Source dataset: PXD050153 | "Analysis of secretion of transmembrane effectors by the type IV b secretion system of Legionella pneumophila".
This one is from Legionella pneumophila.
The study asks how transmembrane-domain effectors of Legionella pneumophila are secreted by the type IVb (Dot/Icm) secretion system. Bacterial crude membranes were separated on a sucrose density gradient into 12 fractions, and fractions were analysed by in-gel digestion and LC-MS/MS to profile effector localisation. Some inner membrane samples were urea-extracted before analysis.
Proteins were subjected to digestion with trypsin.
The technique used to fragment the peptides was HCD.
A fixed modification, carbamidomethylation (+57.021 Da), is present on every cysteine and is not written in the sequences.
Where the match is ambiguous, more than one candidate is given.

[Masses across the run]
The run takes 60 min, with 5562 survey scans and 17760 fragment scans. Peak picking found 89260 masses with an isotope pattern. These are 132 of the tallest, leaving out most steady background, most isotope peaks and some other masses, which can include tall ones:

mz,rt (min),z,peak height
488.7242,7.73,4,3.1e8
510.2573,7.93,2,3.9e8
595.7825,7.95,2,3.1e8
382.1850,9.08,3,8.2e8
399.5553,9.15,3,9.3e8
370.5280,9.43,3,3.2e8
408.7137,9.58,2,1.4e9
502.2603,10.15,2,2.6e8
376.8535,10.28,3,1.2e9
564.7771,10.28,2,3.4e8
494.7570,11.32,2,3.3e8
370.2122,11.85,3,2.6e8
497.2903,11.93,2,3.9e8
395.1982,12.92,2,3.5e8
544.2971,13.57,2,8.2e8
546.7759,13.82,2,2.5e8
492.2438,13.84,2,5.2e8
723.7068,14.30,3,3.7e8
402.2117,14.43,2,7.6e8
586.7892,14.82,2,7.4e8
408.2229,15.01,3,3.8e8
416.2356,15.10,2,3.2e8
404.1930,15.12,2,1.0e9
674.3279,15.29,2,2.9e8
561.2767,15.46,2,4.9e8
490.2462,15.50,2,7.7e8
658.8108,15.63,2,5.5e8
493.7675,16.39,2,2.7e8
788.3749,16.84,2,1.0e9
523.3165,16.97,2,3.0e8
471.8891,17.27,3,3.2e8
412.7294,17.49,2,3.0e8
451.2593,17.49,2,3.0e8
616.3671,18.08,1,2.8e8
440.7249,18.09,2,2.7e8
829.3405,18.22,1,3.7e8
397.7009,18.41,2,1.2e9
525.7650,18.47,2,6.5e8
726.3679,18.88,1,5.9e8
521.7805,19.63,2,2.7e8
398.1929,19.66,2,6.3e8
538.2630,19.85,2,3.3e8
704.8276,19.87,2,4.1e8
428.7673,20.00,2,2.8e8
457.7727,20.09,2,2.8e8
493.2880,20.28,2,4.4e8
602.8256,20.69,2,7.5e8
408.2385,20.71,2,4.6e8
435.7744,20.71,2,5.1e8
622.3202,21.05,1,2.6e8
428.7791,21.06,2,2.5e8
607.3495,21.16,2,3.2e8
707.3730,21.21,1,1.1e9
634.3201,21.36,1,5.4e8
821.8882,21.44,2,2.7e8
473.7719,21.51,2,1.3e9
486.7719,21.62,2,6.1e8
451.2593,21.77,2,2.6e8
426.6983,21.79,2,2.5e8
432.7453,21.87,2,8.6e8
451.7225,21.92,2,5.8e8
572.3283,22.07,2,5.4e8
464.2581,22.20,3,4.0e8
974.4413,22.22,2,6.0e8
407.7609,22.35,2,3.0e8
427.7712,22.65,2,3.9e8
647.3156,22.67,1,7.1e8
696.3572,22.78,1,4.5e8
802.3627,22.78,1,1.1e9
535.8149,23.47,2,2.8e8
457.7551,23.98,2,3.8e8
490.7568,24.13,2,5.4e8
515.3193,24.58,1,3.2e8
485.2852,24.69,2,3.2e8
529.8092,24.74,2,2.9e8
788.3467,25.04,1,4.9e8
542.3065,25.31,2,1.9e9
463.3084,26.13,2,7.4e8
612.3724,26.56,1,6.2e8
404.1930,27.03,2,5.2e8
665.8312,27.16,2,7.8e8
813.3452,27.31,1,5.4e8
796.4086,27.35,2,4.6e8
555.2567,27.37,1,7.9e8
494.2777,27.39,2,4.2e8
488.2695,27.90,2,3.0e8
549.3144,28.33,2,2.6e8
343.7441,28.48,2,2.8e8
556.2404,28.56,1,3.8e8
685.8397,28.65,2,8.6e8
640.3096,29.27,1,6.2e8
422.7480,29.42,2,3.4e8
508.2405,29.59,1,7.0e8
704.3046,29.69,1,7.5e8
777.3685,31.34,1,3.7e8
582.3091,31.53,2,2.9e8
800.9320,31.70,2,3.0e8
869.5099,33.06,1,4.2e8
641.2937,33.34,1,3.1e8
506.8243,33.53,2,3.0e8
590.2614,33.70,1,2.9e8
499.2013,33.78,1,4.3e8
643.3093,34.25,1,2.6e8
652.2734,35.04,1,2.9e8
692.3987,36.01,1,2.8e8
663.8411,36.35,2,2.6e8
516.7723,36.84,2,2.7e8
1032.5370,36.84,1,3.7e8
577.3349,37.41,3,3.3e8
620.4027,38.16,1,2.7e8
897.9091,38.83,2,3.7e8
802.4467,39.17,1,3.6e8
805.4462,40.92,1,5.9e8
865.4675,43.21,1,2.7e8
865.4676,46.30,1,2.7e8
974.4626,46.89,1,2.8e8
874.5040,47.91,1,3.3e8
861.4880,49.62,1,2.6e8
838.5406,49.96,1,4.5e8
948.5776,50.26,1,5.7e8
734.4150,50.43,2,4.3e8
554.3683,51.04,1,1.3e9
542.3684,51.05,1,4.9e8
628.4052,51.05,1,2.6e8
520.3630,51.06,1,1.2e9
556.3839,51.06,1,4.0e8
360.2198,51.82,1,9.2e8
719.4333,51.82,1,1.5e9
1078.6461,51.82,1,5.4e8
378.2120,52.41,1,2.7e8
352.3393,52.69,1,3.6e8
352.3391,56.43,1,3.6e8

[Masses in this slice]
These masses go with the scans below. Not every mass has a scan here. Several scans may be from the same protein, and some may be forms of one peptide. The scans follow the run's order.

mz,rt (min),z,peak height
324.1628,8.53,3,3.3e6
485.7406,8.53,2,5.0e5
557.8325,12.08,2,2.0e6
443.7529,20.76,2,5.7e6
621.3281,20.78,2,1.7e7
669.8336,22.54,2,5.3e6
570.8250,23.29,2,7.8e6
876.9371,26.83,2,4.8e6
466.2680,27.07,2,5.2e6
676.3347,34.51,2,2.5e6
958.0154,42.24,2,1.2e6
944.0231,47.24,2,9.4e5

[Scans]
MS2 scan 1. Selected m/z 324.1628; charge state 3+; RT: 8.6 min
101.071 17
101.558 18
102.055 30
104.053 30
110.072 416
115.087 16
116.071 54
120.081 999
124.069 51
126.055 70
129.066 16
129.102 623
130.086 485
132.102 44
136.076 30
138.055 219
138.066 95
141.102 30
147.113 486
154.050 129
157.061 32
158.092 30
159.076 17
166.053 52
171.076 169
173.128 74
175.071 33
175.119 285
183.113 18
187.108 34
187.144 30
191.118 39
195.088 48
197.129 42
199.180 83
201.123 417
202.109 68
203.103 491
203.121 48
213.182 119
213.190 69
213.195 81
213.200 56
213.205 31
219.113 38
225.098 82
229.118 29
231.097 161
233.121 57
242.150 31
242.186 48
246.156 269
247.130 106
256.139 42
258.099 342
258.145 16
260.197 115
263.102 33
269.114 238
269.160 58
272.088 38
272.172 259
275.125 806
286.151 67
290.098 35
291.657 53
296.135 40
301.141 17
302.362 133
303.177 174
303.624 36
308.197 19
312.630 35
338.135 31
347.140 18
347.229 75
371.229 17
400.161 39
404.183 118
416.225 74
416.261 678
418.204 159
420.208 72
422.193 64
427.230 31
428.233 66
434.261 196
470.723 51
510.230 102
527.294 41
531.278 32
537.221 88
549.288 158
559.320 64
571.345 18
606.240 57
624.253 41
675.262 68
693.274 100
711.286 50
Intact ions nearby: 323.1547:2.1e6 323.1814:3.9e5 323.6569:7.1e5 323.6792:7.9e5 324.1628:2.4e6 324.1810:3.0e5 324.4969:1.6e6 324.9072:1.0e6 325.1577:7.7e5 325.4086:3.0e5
Fragment assignments: {"y1": 147.113, "y2": 260.197, "y3": 347.229, "y4": 434.261, "y5": 549.288, "b2": 275.125, "b2²⁺": 138.066, "b3": 422.193, "b4": 537.221, "b4²⁺": 269.114, "b5": 624.253, "b5²⁺": 312.630, "b6": 711.286, "y1-H2O": 129.102, "y1-NH3": 130.086, "y2-H2O": 242.186, "y5-H2O": 531.278, "b3-H2O": 404.183, "b5-H2O": 606.240, "b5-H2O²⁺": 303.624, "b6-H2O": 693.274, "b6-H2O²⁺": 347.140, "a2": 247.130, "int. DSS-H2O": 272.088, "int. DSS": 290.098, "int. HFD": 400.161, "imm H": 110.072, "imm F": 120.081}
Match: HHFDSSIK, almost certain, 99%
Protein: Porin family protein (JBJ86_06125, A0AAN5PF81)

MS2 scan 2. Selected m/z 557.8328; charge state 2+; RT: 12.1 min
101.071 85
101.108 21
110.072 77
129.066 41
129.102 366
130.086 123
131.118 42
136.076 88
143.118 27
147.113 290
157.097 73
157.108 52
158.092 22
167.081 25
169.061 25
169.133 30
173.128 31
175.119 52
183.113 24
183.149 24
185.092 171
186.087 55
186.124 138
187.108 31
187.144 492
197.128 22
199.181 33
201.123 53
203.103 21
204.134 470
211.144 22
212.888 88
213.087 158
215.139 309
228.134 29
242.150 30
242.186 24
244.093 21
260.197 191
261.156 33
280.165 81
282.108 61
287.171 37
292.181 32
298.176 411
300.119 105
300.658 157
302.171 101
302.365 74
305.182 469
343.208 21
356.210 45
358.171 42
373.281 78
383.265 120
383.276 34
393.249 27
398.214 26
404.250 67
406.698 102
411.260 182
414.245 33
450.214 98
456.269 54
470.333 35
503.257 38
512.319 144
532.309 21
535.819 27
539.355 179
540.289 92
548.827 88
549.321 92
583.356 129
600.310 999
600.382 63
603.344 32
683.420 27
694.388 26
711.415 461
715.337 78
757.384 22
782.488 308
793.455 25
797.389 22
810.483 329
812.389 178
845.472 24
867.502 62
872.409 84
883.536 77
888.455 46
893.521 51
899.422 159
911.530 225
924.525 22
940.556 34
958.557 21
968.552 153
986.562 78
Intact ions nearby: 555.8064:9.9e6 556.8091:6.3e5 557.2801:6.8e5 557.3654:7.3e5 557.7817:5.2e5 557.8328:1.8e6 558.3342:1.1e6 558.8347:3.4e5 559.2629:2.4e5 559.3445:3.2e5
Fragment assignments: {"y1": 147.113, "y2": 204.134, "y3": 305.182, "y4": 404.250, "y5": 532.309, "y6": 603.344, "y8": 845.472, "y9": 958.557, "b3": 383.276, "b4": 512.319, "b5": 583.356, "b5²⁺": 292.181, "b6": 711.415, "b6²⁺": 356.210, "b7": 810.483, "b8": 911.530, "b8²⁺": 456.269, "b9": 968.552, "y1-H2O": 129.102, "y1-NH3": 130.086, "y2-H2O": 186.124, "y2-NH3": 187.108, "y3-H2O": 287.171, "b6-NH3": 694.388, "b7-NH3": 793.455, "b8-H2O": 893.521, "a6": 683.420, "a7": 782.488, "a8": 883.536, "a9": 940.556, "p-H2O²⁺": 548.827, "p-NH3²⁺": 549.321, "imm Q": 101.071, "imm K": 101.108}
Match: RIIEAQVTGK, almost certain, 99%
Protein: Flagella basal body P-ring formation protein FlgA (flgA, A0A131L5M0)

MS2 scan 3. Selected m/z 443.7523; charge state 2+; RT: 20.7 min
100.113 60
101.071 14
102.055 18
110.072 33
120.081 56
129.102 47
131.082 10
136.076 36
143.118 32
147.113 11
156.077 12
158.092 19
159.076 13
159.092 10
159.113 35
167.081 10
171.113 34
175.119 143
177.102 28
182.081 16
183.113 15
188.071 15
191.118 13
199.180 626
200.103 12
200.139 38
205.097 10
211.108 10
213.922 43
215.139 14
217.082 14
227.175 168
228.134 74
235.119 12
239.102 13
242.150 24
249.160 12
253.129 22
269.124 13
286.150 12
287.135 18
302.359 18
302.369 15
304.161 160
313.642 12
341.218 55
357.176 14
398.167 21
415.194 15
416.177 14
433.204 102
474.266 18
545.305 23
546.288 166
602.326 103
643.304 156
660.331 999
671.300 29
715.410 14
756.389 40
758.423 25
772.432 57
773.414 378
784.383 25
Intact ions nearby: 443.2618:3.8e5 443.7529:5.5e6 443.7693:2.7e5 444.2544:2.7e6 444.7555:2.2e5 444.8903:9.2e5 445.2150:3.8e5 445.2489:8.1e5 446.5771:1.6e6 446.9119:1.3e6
Fragment assignments: {"y1": 175.119, "y2": 304.161, "y3": 433.204, "y4": 546.288, "y5": 660.331, "y6": 773.414, "b2": 227.175, "b3": 341.218, "y1-NH3": 158.092, "y2-H2O": 286.150, "y2-NH3": 287.135, "y3-H2O": 415.194, "y3-NH3": 416.177, "y5-NH3": 643.304, "y6-NH3": 756.389, "a2": 199.180, "int. LN-CO": 200.139, "int. LN": 228.134, "int. NLE": 357.176, "imm E": 102.055}
Match: ILNLEER, almost certain, 99%
Protein: Cobalt/zinc/cadmium efflux RND transporter, permease protein HelA (lpg1008, Q5ZWS7)

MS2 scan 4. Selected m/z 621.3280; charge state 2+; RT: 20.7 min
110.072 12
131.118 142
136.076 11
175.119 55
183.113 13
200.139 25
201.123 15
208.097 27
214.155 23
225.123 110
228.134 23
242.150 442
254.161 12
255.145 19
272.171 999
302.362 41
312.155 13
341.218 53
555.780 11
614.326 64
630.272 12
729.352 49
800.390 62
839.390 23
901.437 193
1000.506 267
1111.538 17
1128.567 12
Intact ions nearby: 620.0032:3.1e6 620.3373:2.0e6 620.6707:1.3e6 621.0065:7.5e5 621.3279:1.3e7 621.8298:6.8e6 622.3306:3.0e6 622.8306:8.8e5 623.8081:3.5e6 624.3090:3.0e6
Fragment assignments: {"y1": 175.119, "y2": 272.171, "y5": 614.326, "y6": 729.352, "y7": 800.390, "y8": 901.437, "y9": 1000.506, "y10": 1128.567, "b2": 242.150, "b3": 341.218, "y2-H2O": 254.161, "y2-NH3": 255.145, "y10-NH3": 1111.538, "y10-H2O²⁺": 555.780, "b2-NH3": 225.123, "a2": 214.155, "int. VT-H2O": 183.113, "int. QV-CO": 200.139, "int. VT": 201.123, "int. QV": 228.134}
Match: IQVTADNIDPR, almost certain, 99%
Protein: Flagella basal body P-ring formation protein FlgA (flgA, A0A131L5M0)

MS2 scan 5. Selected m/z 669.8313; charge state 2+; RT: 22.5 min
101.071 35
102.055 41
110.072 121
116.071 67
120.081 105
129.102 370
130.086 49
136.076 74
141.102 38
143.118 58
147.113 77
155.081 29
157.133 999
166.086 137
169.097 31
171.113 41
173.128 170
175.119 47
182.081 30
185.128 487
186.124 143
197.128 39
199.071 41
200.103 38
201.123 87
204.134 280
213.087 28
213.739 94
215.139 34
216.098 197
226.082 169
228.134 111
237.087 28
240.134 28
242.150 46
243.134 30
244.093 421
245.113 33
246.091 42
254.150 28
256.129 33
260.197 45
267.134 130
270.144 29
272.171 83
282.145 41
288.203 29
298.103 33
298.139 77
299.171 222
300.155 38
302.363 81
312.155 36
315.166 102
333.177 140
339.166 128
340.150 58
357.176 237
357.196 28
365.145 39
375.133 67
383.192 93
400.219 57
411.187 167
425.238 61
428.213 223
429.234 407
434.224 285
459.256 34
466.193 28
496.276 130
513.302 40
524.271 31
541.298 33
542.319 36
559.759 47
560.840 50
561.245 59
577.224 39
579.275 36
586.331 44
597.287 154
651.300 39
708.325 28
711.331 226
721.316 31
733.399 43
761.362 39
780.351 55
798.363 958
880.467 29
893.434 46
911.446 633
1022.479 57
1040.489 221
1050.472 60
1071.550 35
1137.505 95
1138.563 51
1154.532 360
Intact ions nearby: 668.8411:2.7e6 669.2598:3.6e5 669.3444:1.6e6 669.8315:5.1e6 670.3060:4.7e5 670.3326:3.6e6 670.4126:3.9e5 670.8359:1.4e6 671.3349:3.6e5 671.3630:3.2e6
Fragment assignments: {"y1": 147.113, "y2": 204.134, "y3": 333.177, "y4": 434.224, "y5": 597.287, "y6": 711.331, "y7": 798.363, "y8": 911.446, "y9": 1040.489, "y10": 1154.532, "b2": 185.128, "b3": 299.171, "b4": 428.213, "b5": 541.298, "y1-H2O": 129.102, "y1-NH3": 130.086, "y2-H2O": 186.124, "y3-H2O": 315.166, "y5-H2O": 579.275, "y7-H2O": 780.351, "y8-H2O": 893.434, "y9-H2O": 1022.479, "y10-NH3": 1137.505, "b3-NH3": 282.145, "b4-NH3": 411.187, "b5-NH3": 524.271, "a2": 157.133, "a4": 400.219, "a5": 513.302, "int. LS-CO": 173.128, "int. LS": 201.123, "int. EL-CO": 215.139, "int. NE-CO": 216.098, "int. NE-H2O": 226.082, "int. LN": 228.134, "int. EL": 243.134, "int. NE": 244.093, "int. LNE-H2O": 339.166, "int. LNE": 357.176, "int. SNY": 365.145, "int. SNYT": 466.193, "imm E": 102.055, "imm Y": 136.076}
Match: ALNELSNYTEGK, almost certain, 99%
Protein: Flagella basal body P-ring formation protein FlgA (flgA, A0A131L5M0)

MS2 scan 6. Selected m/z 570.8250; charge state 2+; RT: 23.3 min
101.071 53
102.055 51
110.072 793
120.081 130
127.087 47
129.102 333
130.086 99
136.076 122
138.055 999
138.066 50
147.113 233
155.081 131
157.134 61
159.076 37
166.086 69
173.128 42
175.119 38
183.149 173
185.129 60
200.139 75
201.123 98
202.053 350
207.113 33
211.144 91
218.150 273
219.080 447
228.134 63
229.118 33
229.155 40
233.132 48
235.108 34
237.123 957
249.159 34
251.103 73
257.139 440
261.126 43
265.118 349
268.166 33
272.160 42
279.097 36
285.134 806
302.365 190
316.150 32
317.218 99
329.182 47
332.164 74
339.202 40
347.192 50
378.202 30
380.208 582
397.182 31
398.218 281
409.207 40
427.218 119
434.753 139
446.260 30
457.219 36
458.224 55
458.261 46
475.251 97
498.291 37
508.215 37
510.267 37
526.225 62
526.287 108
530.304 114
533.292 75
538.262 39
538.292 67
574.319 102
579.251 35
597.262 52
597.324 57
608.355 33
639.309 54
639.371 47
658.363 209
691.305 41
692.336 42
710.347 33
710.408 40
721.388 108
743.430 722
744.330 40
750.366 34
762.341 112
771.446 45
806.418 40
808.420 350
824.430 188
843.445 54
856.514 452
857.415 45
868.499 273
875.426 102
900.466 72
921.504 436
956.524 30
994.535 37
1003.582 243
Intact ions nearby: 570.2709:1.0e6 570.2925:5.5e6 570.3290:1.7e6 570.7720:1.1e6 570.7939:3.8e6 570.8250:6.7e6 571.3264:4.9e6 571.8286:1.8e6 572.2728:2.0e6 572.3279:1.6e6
Fragment assignments: {"y1": 147.113, "y2": 218.150, "y3": 317.218, "y4": 446.260, "y5": 533.292, "y7": 743.430, "y8": 856.514, "y9": 1003.582, "b2": 285.134, "b3": 398.218, "b5": 608.355, "b7": 824.430, "b9": 994.535, "y1-H2O": 129.102, "y1-NH3": 130.086, "y2-H2O": 200.139, "y2-NH3": 201.123, "b3-H2O": 380.208, "b7-H2O": 806.418, "a2": 257.139, "int. SEV": 316.150, "int. PLSE": 427.218, "int. PLSEV": 526.287, "int. PLSEVA": 597.324, "imm E": 102.055, "imm H": 110.072, "imm F": 120.081}
Match: HFIPLSEVAK, almost certain, 99%
Protein: Cobalt/zinc/cadmium efflux RND transporter, permease protein HelA (lpg1008, Q5ZWS7)
Further peaks fit a co-eluting peptide: AM[Oxidation]LSFVQEAK (2+), giving b2 219.080, b3 332.164, y3 347.192, y4 475.251, y5 574.319, y6 721.388, y7 808.420, y8 921.504

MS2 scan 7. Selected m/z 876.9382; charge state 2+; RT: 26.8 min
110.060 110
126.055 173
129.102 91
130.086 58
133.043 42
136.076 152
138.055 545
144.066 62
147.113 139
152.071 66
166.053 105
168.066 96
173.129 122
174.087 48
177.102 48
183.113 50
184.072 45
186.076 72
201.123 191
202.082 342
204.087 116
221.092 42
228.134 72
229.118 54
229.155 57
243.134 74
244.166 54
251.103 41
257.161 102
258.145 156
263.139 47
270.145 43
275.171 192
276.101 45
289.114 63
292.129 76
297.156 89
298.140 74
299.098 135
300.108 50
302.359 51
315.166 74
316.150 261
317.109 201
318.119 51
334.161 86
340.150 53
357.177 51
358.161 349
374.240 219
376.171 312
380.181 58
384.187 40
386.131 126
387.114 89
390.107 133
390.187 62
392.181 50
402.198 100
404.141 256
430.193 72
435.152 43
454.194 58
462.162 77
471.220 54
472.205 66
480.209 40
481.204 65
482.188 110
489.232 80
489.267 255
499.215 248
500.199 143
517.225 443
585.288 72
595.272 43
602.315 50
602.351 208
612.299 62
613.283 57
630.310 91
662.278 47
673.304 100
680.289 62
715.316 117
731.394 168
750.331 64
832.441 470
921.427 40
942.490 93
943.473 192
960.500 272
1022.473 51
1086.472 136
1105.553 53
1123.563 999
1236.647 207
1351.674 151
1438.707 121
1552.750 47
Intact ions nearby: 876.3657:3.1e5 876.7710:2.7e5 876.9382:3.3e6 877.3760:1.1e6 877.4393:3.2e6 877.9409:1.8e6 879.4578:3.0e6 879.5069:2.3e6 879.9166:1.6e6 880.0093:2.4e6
Fragment assignments: {"y1": 147.113, "y2": 275.171, "y3": 374.240, "y4": 489.267, "y5": 602.351, "y6": 731.394, "y7": 832.441, "y8": 960.500, "y9": 1123.563, "y10": 1236.647, "y11": 1351.674, "y12": 1438.707, "y13": 1552.750, "b2": 201.123, "b3": 315.166, "b4": 402.198, "b5": 517.225, "b6": 630.310, "b8": 921.427, "b9": 1022.473, "y1-H2O": 129.102, "y1-NH3": 130.086, "y2-H2O": 257.161, "y2-NH3": 258.145, "y8-H2O": 942.490, "y8-NH3": 943.473, "y9-H2O": 1105.553, "b2-H2O": 183.113, "b3-H2O": 297.156, "b3-NH3": 298.140, "b4-H2O": 384.187, "b5-H2O": 499.215, "b5-NH3": 500.199, "b6-H2O": 612.299, "b6-NH3": 613.283, "a2": 173.129, "a5": 489.232, "a6": 602.315, "int. SN-CO": 174.087, "int. SN-H2O": 184.072, "int. SN": 202.082, "int. VQ": 228.134, "int. DI": 229.118, "int. EL": 243.134, "int. SNS": 289.114, "int. YQ": 292.129, "int. NSD-H2O": 299.098, "int. SDI": 316.150, "int. NSD": 317.109, "int. ELD-H2O": 340.150, "int. ELD": 358.161, "int. DIY": 392.181, "int. SNSD": 404.141, "int. NSDI": 430.193, "imm Y": 136.076}
Match: ISNSDIYQTELDVQK, almost certain, 99%
Protein: Flagella basal body P-ring formation protein FlgA (flgA, A0A131L5M0)

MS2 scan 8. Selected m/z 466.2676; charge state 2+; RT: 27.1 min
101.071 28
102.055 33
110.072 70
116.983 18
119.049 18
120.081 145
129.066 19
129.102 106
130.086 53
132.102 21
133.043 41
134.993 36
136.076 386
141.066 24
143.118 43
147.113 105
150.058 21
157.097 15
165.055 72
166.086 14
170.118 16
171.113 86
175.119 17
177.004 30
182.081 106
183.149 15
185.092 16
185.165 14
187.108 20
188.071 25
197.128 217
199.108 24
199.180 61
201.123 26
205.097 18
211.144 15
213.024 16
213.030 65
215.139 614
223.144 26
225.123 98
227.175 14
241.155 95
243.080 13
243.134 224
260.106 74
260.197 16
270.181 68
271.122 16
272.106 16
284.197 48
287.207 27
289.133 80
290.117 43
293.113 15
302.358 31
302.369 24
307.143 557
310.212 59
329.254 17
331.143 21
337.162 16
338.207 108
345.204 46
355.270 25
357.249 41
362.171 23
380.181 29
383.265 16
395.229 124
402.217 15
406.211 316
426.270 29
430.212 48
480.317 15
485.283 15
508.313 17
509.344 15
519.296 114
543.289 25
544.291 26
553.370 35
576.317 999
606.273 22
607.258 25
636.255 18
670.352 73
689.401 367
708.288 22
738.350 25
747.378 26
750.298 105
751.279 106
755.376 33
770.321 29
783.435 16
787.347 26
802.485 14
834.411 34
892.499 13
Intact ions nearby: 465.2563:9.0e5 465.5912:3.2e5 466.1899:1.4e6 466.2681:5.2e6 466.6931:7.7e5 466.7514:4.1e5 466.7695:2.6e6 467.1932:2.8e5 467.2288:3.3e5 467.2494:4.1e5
Fragment assignments: {"y1": 147.113, "y2": 307.143, "y3": 406.211, "y4": 519.296, "y5": 576.317, "y6": 689.401, "y6²⁺": 345.204, "y7": 802.485, "b2": 243.134, "y1-H2O": 129.102, "y1-NH3": 130.086, "y2-H2O": 289.133, "y2-NH3": 290.117, "b2-H2O": 225.123, "b3-H2O": 338.207, "b4-H2O": 395.229, "b5-H2O": 508.313, "a1": 102.055, "a2": 215.139, "int. IG-CO": 143.118, "int. IG": 171.113, "int. LI-CO": 199.180, "int. LI": 227.175, "int. VC": 260.106, "int. GLV": 270.181, "int. LIG": 284.197, "int. IGLV": 383.265, "int. GLVC": 430.212, "imm C(cam)": 133.043}
Match: ELIGLVCK, almost certain, 99%
Protein: Flagella basal body P-ring formation protein FlgA (flgA, A0A131L5M0)

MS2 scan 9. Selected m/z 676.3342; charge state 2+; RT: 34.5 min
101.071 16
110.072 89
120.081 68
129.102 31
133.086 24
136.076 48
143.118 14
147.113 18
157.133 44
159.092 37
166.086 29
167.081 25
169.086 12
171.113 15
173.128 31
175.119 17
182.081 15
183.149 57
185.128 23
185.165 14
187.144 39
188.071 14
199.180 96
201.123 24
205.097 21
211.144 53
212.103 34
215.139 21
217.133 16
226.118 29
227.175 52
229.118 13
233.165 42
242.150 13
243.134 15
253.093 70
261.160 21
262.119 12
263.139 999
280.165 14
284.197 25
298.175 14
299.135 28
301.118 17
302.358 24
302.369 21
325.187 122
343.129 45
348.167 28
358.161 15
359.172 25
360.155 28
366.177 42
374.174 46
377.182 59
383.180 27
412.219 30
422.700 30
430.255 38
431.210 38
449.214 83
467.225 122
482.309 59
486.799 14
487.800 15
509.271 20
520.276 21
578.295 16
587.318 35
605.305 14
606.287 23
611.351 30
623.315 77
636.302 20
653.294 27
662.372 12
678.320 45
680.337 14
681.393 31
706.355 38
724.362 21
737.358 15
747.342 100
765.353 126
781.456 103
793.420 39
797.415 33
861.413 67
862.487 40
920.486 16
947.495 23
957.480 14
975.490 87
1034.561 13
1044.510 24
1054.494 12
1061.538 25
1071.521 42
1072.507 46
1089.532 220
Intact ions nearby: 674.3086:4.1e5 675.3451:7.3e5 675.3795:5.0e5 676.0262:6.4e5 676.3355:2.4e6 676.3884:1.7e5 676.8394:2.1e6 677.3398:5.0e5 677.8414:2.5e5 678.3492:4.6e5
Fragment assignments: {"y1": 166.086, "y2": 263.139, "y3": 377.182, "y5": 587.318, "b2": 253.093, "b3": 366.177, "b4": 467.225, "b6": 678.320, "b7": 765.353, "b7²⁺": 383.180, "b9": 975.490, "b10": 1089.532, "y3-H2O": 359.172, "y3-NH3": 360.155, "b3-H2O": 348.167, "b4-H2O": 449.214, "b7-H2O": 747.342, "b7-H2O²⁺": 374.174, "b8-H2O²⁺": 422.700, "b9-H2O": 957.480, "b10-H2O": 1071.521, "b10-NH3": 1072.507, "a7": 737.358, "a9": 947.495, "a10": 1061.538, "int. PL-CO": 183.149, "int. IT-CO": 187.144, "int. DI-CO": 201.123, "int. PL": 211.144, "int. PN": 212.103, "int. IT": 215.139, "int. DI": 229.118, "int. SPL-H2O": 280.165, "int. SPL": 298.175, "int. PNS": 299.135, "int. PLN": 325.187, "int. NSPL": 412.219, "int. PNSPL": 509.271, "int. PNSPLN": 623.315, "imm H": 110.072, "imm F": 120.081}
Match: HDITPNSPLNPF, almost certain, 99%
Protein: Flagella basal body P-ring formation protein FlgA (flgA, A0A131L5M0)

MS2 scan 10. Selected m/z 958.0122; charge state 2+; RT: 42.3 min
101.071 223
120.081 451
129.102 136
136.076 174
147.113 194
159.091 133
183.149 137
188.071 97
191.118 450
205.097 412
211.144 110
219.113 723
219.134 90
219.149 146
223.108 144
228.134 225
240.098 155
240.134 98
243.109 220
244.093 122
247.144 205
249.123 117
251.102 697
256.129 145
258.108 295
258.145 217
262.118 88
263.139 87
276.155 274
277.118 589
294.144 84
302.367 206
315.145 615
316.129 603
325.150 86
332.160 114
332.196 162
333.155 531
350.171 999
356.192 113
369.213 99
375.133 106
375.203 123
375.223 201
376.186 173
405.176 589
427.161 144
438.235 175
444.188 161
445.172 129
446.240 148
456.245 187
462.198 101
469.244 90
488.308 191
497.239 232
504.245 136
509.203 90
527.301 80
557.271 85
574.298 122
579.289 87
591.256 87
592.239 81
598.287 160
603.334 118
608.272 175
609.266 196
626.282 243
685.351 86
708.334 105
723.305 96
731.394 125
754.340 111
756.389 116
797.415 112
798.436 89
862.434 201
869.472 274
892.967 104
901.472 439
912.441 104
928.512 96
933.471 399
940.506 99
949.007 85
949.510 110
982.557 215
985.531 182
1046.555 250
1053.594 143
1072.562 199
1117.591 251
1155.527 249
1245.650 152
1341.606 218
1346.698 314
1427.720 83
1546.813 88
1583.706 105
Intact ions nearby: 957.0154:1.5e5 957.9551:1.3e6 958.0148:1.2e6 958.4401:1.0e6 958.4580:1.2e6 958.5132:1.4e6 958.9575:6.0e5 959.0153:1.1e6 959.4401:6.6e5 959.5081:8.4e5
Fragment assignments: {"y1": 147.113, "y2": 276.155, "y3": 375.223, "y4": 488.308, "y5": 603.334, "y6": 731.394, "y7": 862.434, "y8": 933.471, "y9": 1046.555, "y10": 1117.591, "y11": 1245.650, "y12": 1346.698, "y14": 1546.813, "y17²⁺": 901.472, "b2": 211.144, "b4": 369.213, "b5": 456.245, "b8": 798.436, "b9": 869.472, "b10": 982.557, "b11": 1053.594, "b14": 1427.720, "y1-H2O": 129.102, "y2-H2O": 258.145, "b5-H2O": 438.235, "a2": 183.149, "p-H2O²⁺": 949.007, "int. PGT": 256.129, "int. MQD": 375.133, "imm Q": 101.071, "p-H2O²⁺ 13C": 949.510}
Match: IPGTSLTQAIAMQDLVEK, almost certain, 99%
Protein: Cobalt/zinc/cadmium efflux RND transporter, permease protein HelA (lpg1008, Q5ZWS7)

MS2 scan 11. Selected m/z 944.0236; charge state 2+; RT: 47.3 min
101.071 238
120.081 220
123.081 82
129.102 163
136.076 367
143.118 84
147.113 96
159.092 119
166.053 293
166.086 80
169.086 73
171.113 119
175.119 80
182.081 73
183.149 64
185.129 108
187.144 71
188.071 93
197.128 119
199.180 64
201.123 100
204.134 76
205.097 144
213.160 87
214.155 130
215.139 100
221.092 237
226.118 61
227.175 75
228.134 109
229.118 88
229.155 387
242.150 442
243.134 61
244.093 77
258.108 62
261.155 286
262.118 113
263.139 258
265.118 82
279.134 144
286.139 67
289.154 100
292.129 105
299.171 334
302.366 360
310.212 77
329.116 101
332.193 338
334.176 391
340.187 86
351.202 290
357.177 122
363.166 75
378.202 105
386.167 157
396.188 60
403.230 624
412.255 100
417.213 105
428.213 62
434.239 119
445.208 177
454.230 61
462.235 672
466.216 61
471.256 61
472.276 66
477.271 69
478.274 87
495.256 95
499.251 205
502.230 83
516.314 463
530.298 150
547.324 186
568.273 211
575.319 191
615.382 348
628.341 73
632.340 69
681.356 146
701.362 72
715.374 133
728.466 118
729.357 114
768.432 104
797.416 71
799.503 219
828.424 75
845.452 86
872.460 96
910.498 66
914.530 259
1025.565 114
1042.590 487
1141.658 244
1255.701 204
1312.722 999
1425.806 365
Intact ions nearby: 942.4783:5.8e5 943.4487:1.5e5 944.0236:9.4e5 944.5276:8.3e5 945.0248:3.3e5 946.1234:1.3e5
Fragment assignments: {"y1": 147.113, "y2": 204.134, "y3": 261.155, "y4": 332.193, "y5": 403.230, "y6": 516.314, "y7": 615.382, "y8": 728.466, "y9": 799.503, "y10": 914.530, "y11": 1042.590, "y12": 1141.658, "y13": 1255.701, "y14": 1312.722, "y15": 1425.806, "b2": 221.092, "b3": 334.176, "b4": 462.235, "b5": 575.319, "b6": 632.340, "b8": 845.452, "y1-H2O": 129.102, "y11-NH3": 1025.565, "y16-H2O²⁺": 768.432, "b4-NH3": 445.208, "b7-NH3": 729.357, "b8-NH3": 828.424, "a4": 434.239, "a5": 547.324, "int. GL-CO": 143.118, "int. GL": 171.113, "int. AI": 185.129, "int. IV": 213.160, "int. LQ-CO": 214.155, "int. VQ": 228.134, "int. LQ": 242.150, "int. QD": 244.093, "int. GLQ": 299.171, "int. GLQI": 412.255, "int. QDAI": 428.213, "imm Q": 101.071, "imm Y": 136.076}
Match: YGLQIGNVQDAIVIAAGGK, almost certain, 99%
Protein: Cobalt/zinc/cadmium efflux RND transporter, permease protein HelA (lpg1008, Q5ZWS7)

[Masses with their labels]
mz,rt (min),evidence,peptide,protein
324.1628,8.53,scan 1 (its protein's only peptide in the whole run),HHFDSSIK,Porin family protein (A0AAN5PF81) (rests on one peptide)
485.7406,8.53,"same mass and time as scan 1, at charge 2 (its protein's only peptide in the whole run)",HHFDSSIK,Porin family protein (A0AAN5PF81) (rests on one peptide)
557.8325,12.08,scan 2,RIIEAQVTGK,flgA
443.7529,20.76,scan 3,ILNLEER,"Cobalt/zinc/cadmium efflux RND transporter, permease protein HelA (Q5ZWS7)"
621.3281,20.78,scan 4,IQVTADNIDPR,flgA
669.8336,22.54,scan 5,ALNELSNYTEGK,flgA
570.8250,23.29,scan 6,HFIPLSEVAK,"Cobalt/zinc/cadmium efflux RND transporter, permease protein HelA (Q5ZWS7)"
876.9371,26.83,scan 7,ISNSDIYQTELDVQK,flgA
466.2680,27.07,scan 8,ELIGLVCK,flgA
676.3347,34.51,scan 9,HDITPNSPLNPF,flgA
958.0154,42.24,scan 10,IPGTSLTQAIAMQDLVEK,"Cobalt/zinc/cadmium efflux RND transporter, permease protein HelA (Q5ZWS7)"
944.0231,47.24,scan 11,YGLQIGNVQDAIVIAAGGK,"Cobalt/zinc/cadmium efflux RND transporter, permease protein HelA (Q5ZWS7)"

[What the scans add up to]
- Scans 2, 4, 5, 7, 8 and 9: 6 peptides of Flagella basal body P-ring formation protein FlgA (flgA, A0A131L5M0). These scans cover residues 36-58, 123-137, 148-167 and 217-226 of its 233 residues.
- Scans 3, 6, 10 and 11: 4 peptides of Cobalt/zinc/cadmium efflux RND transporter, permease protein HelA (lpg1008, Q5ZWS7). These scans cover residues 430-436, 577-594, 738-756 and 801-810 of its 1050 residues.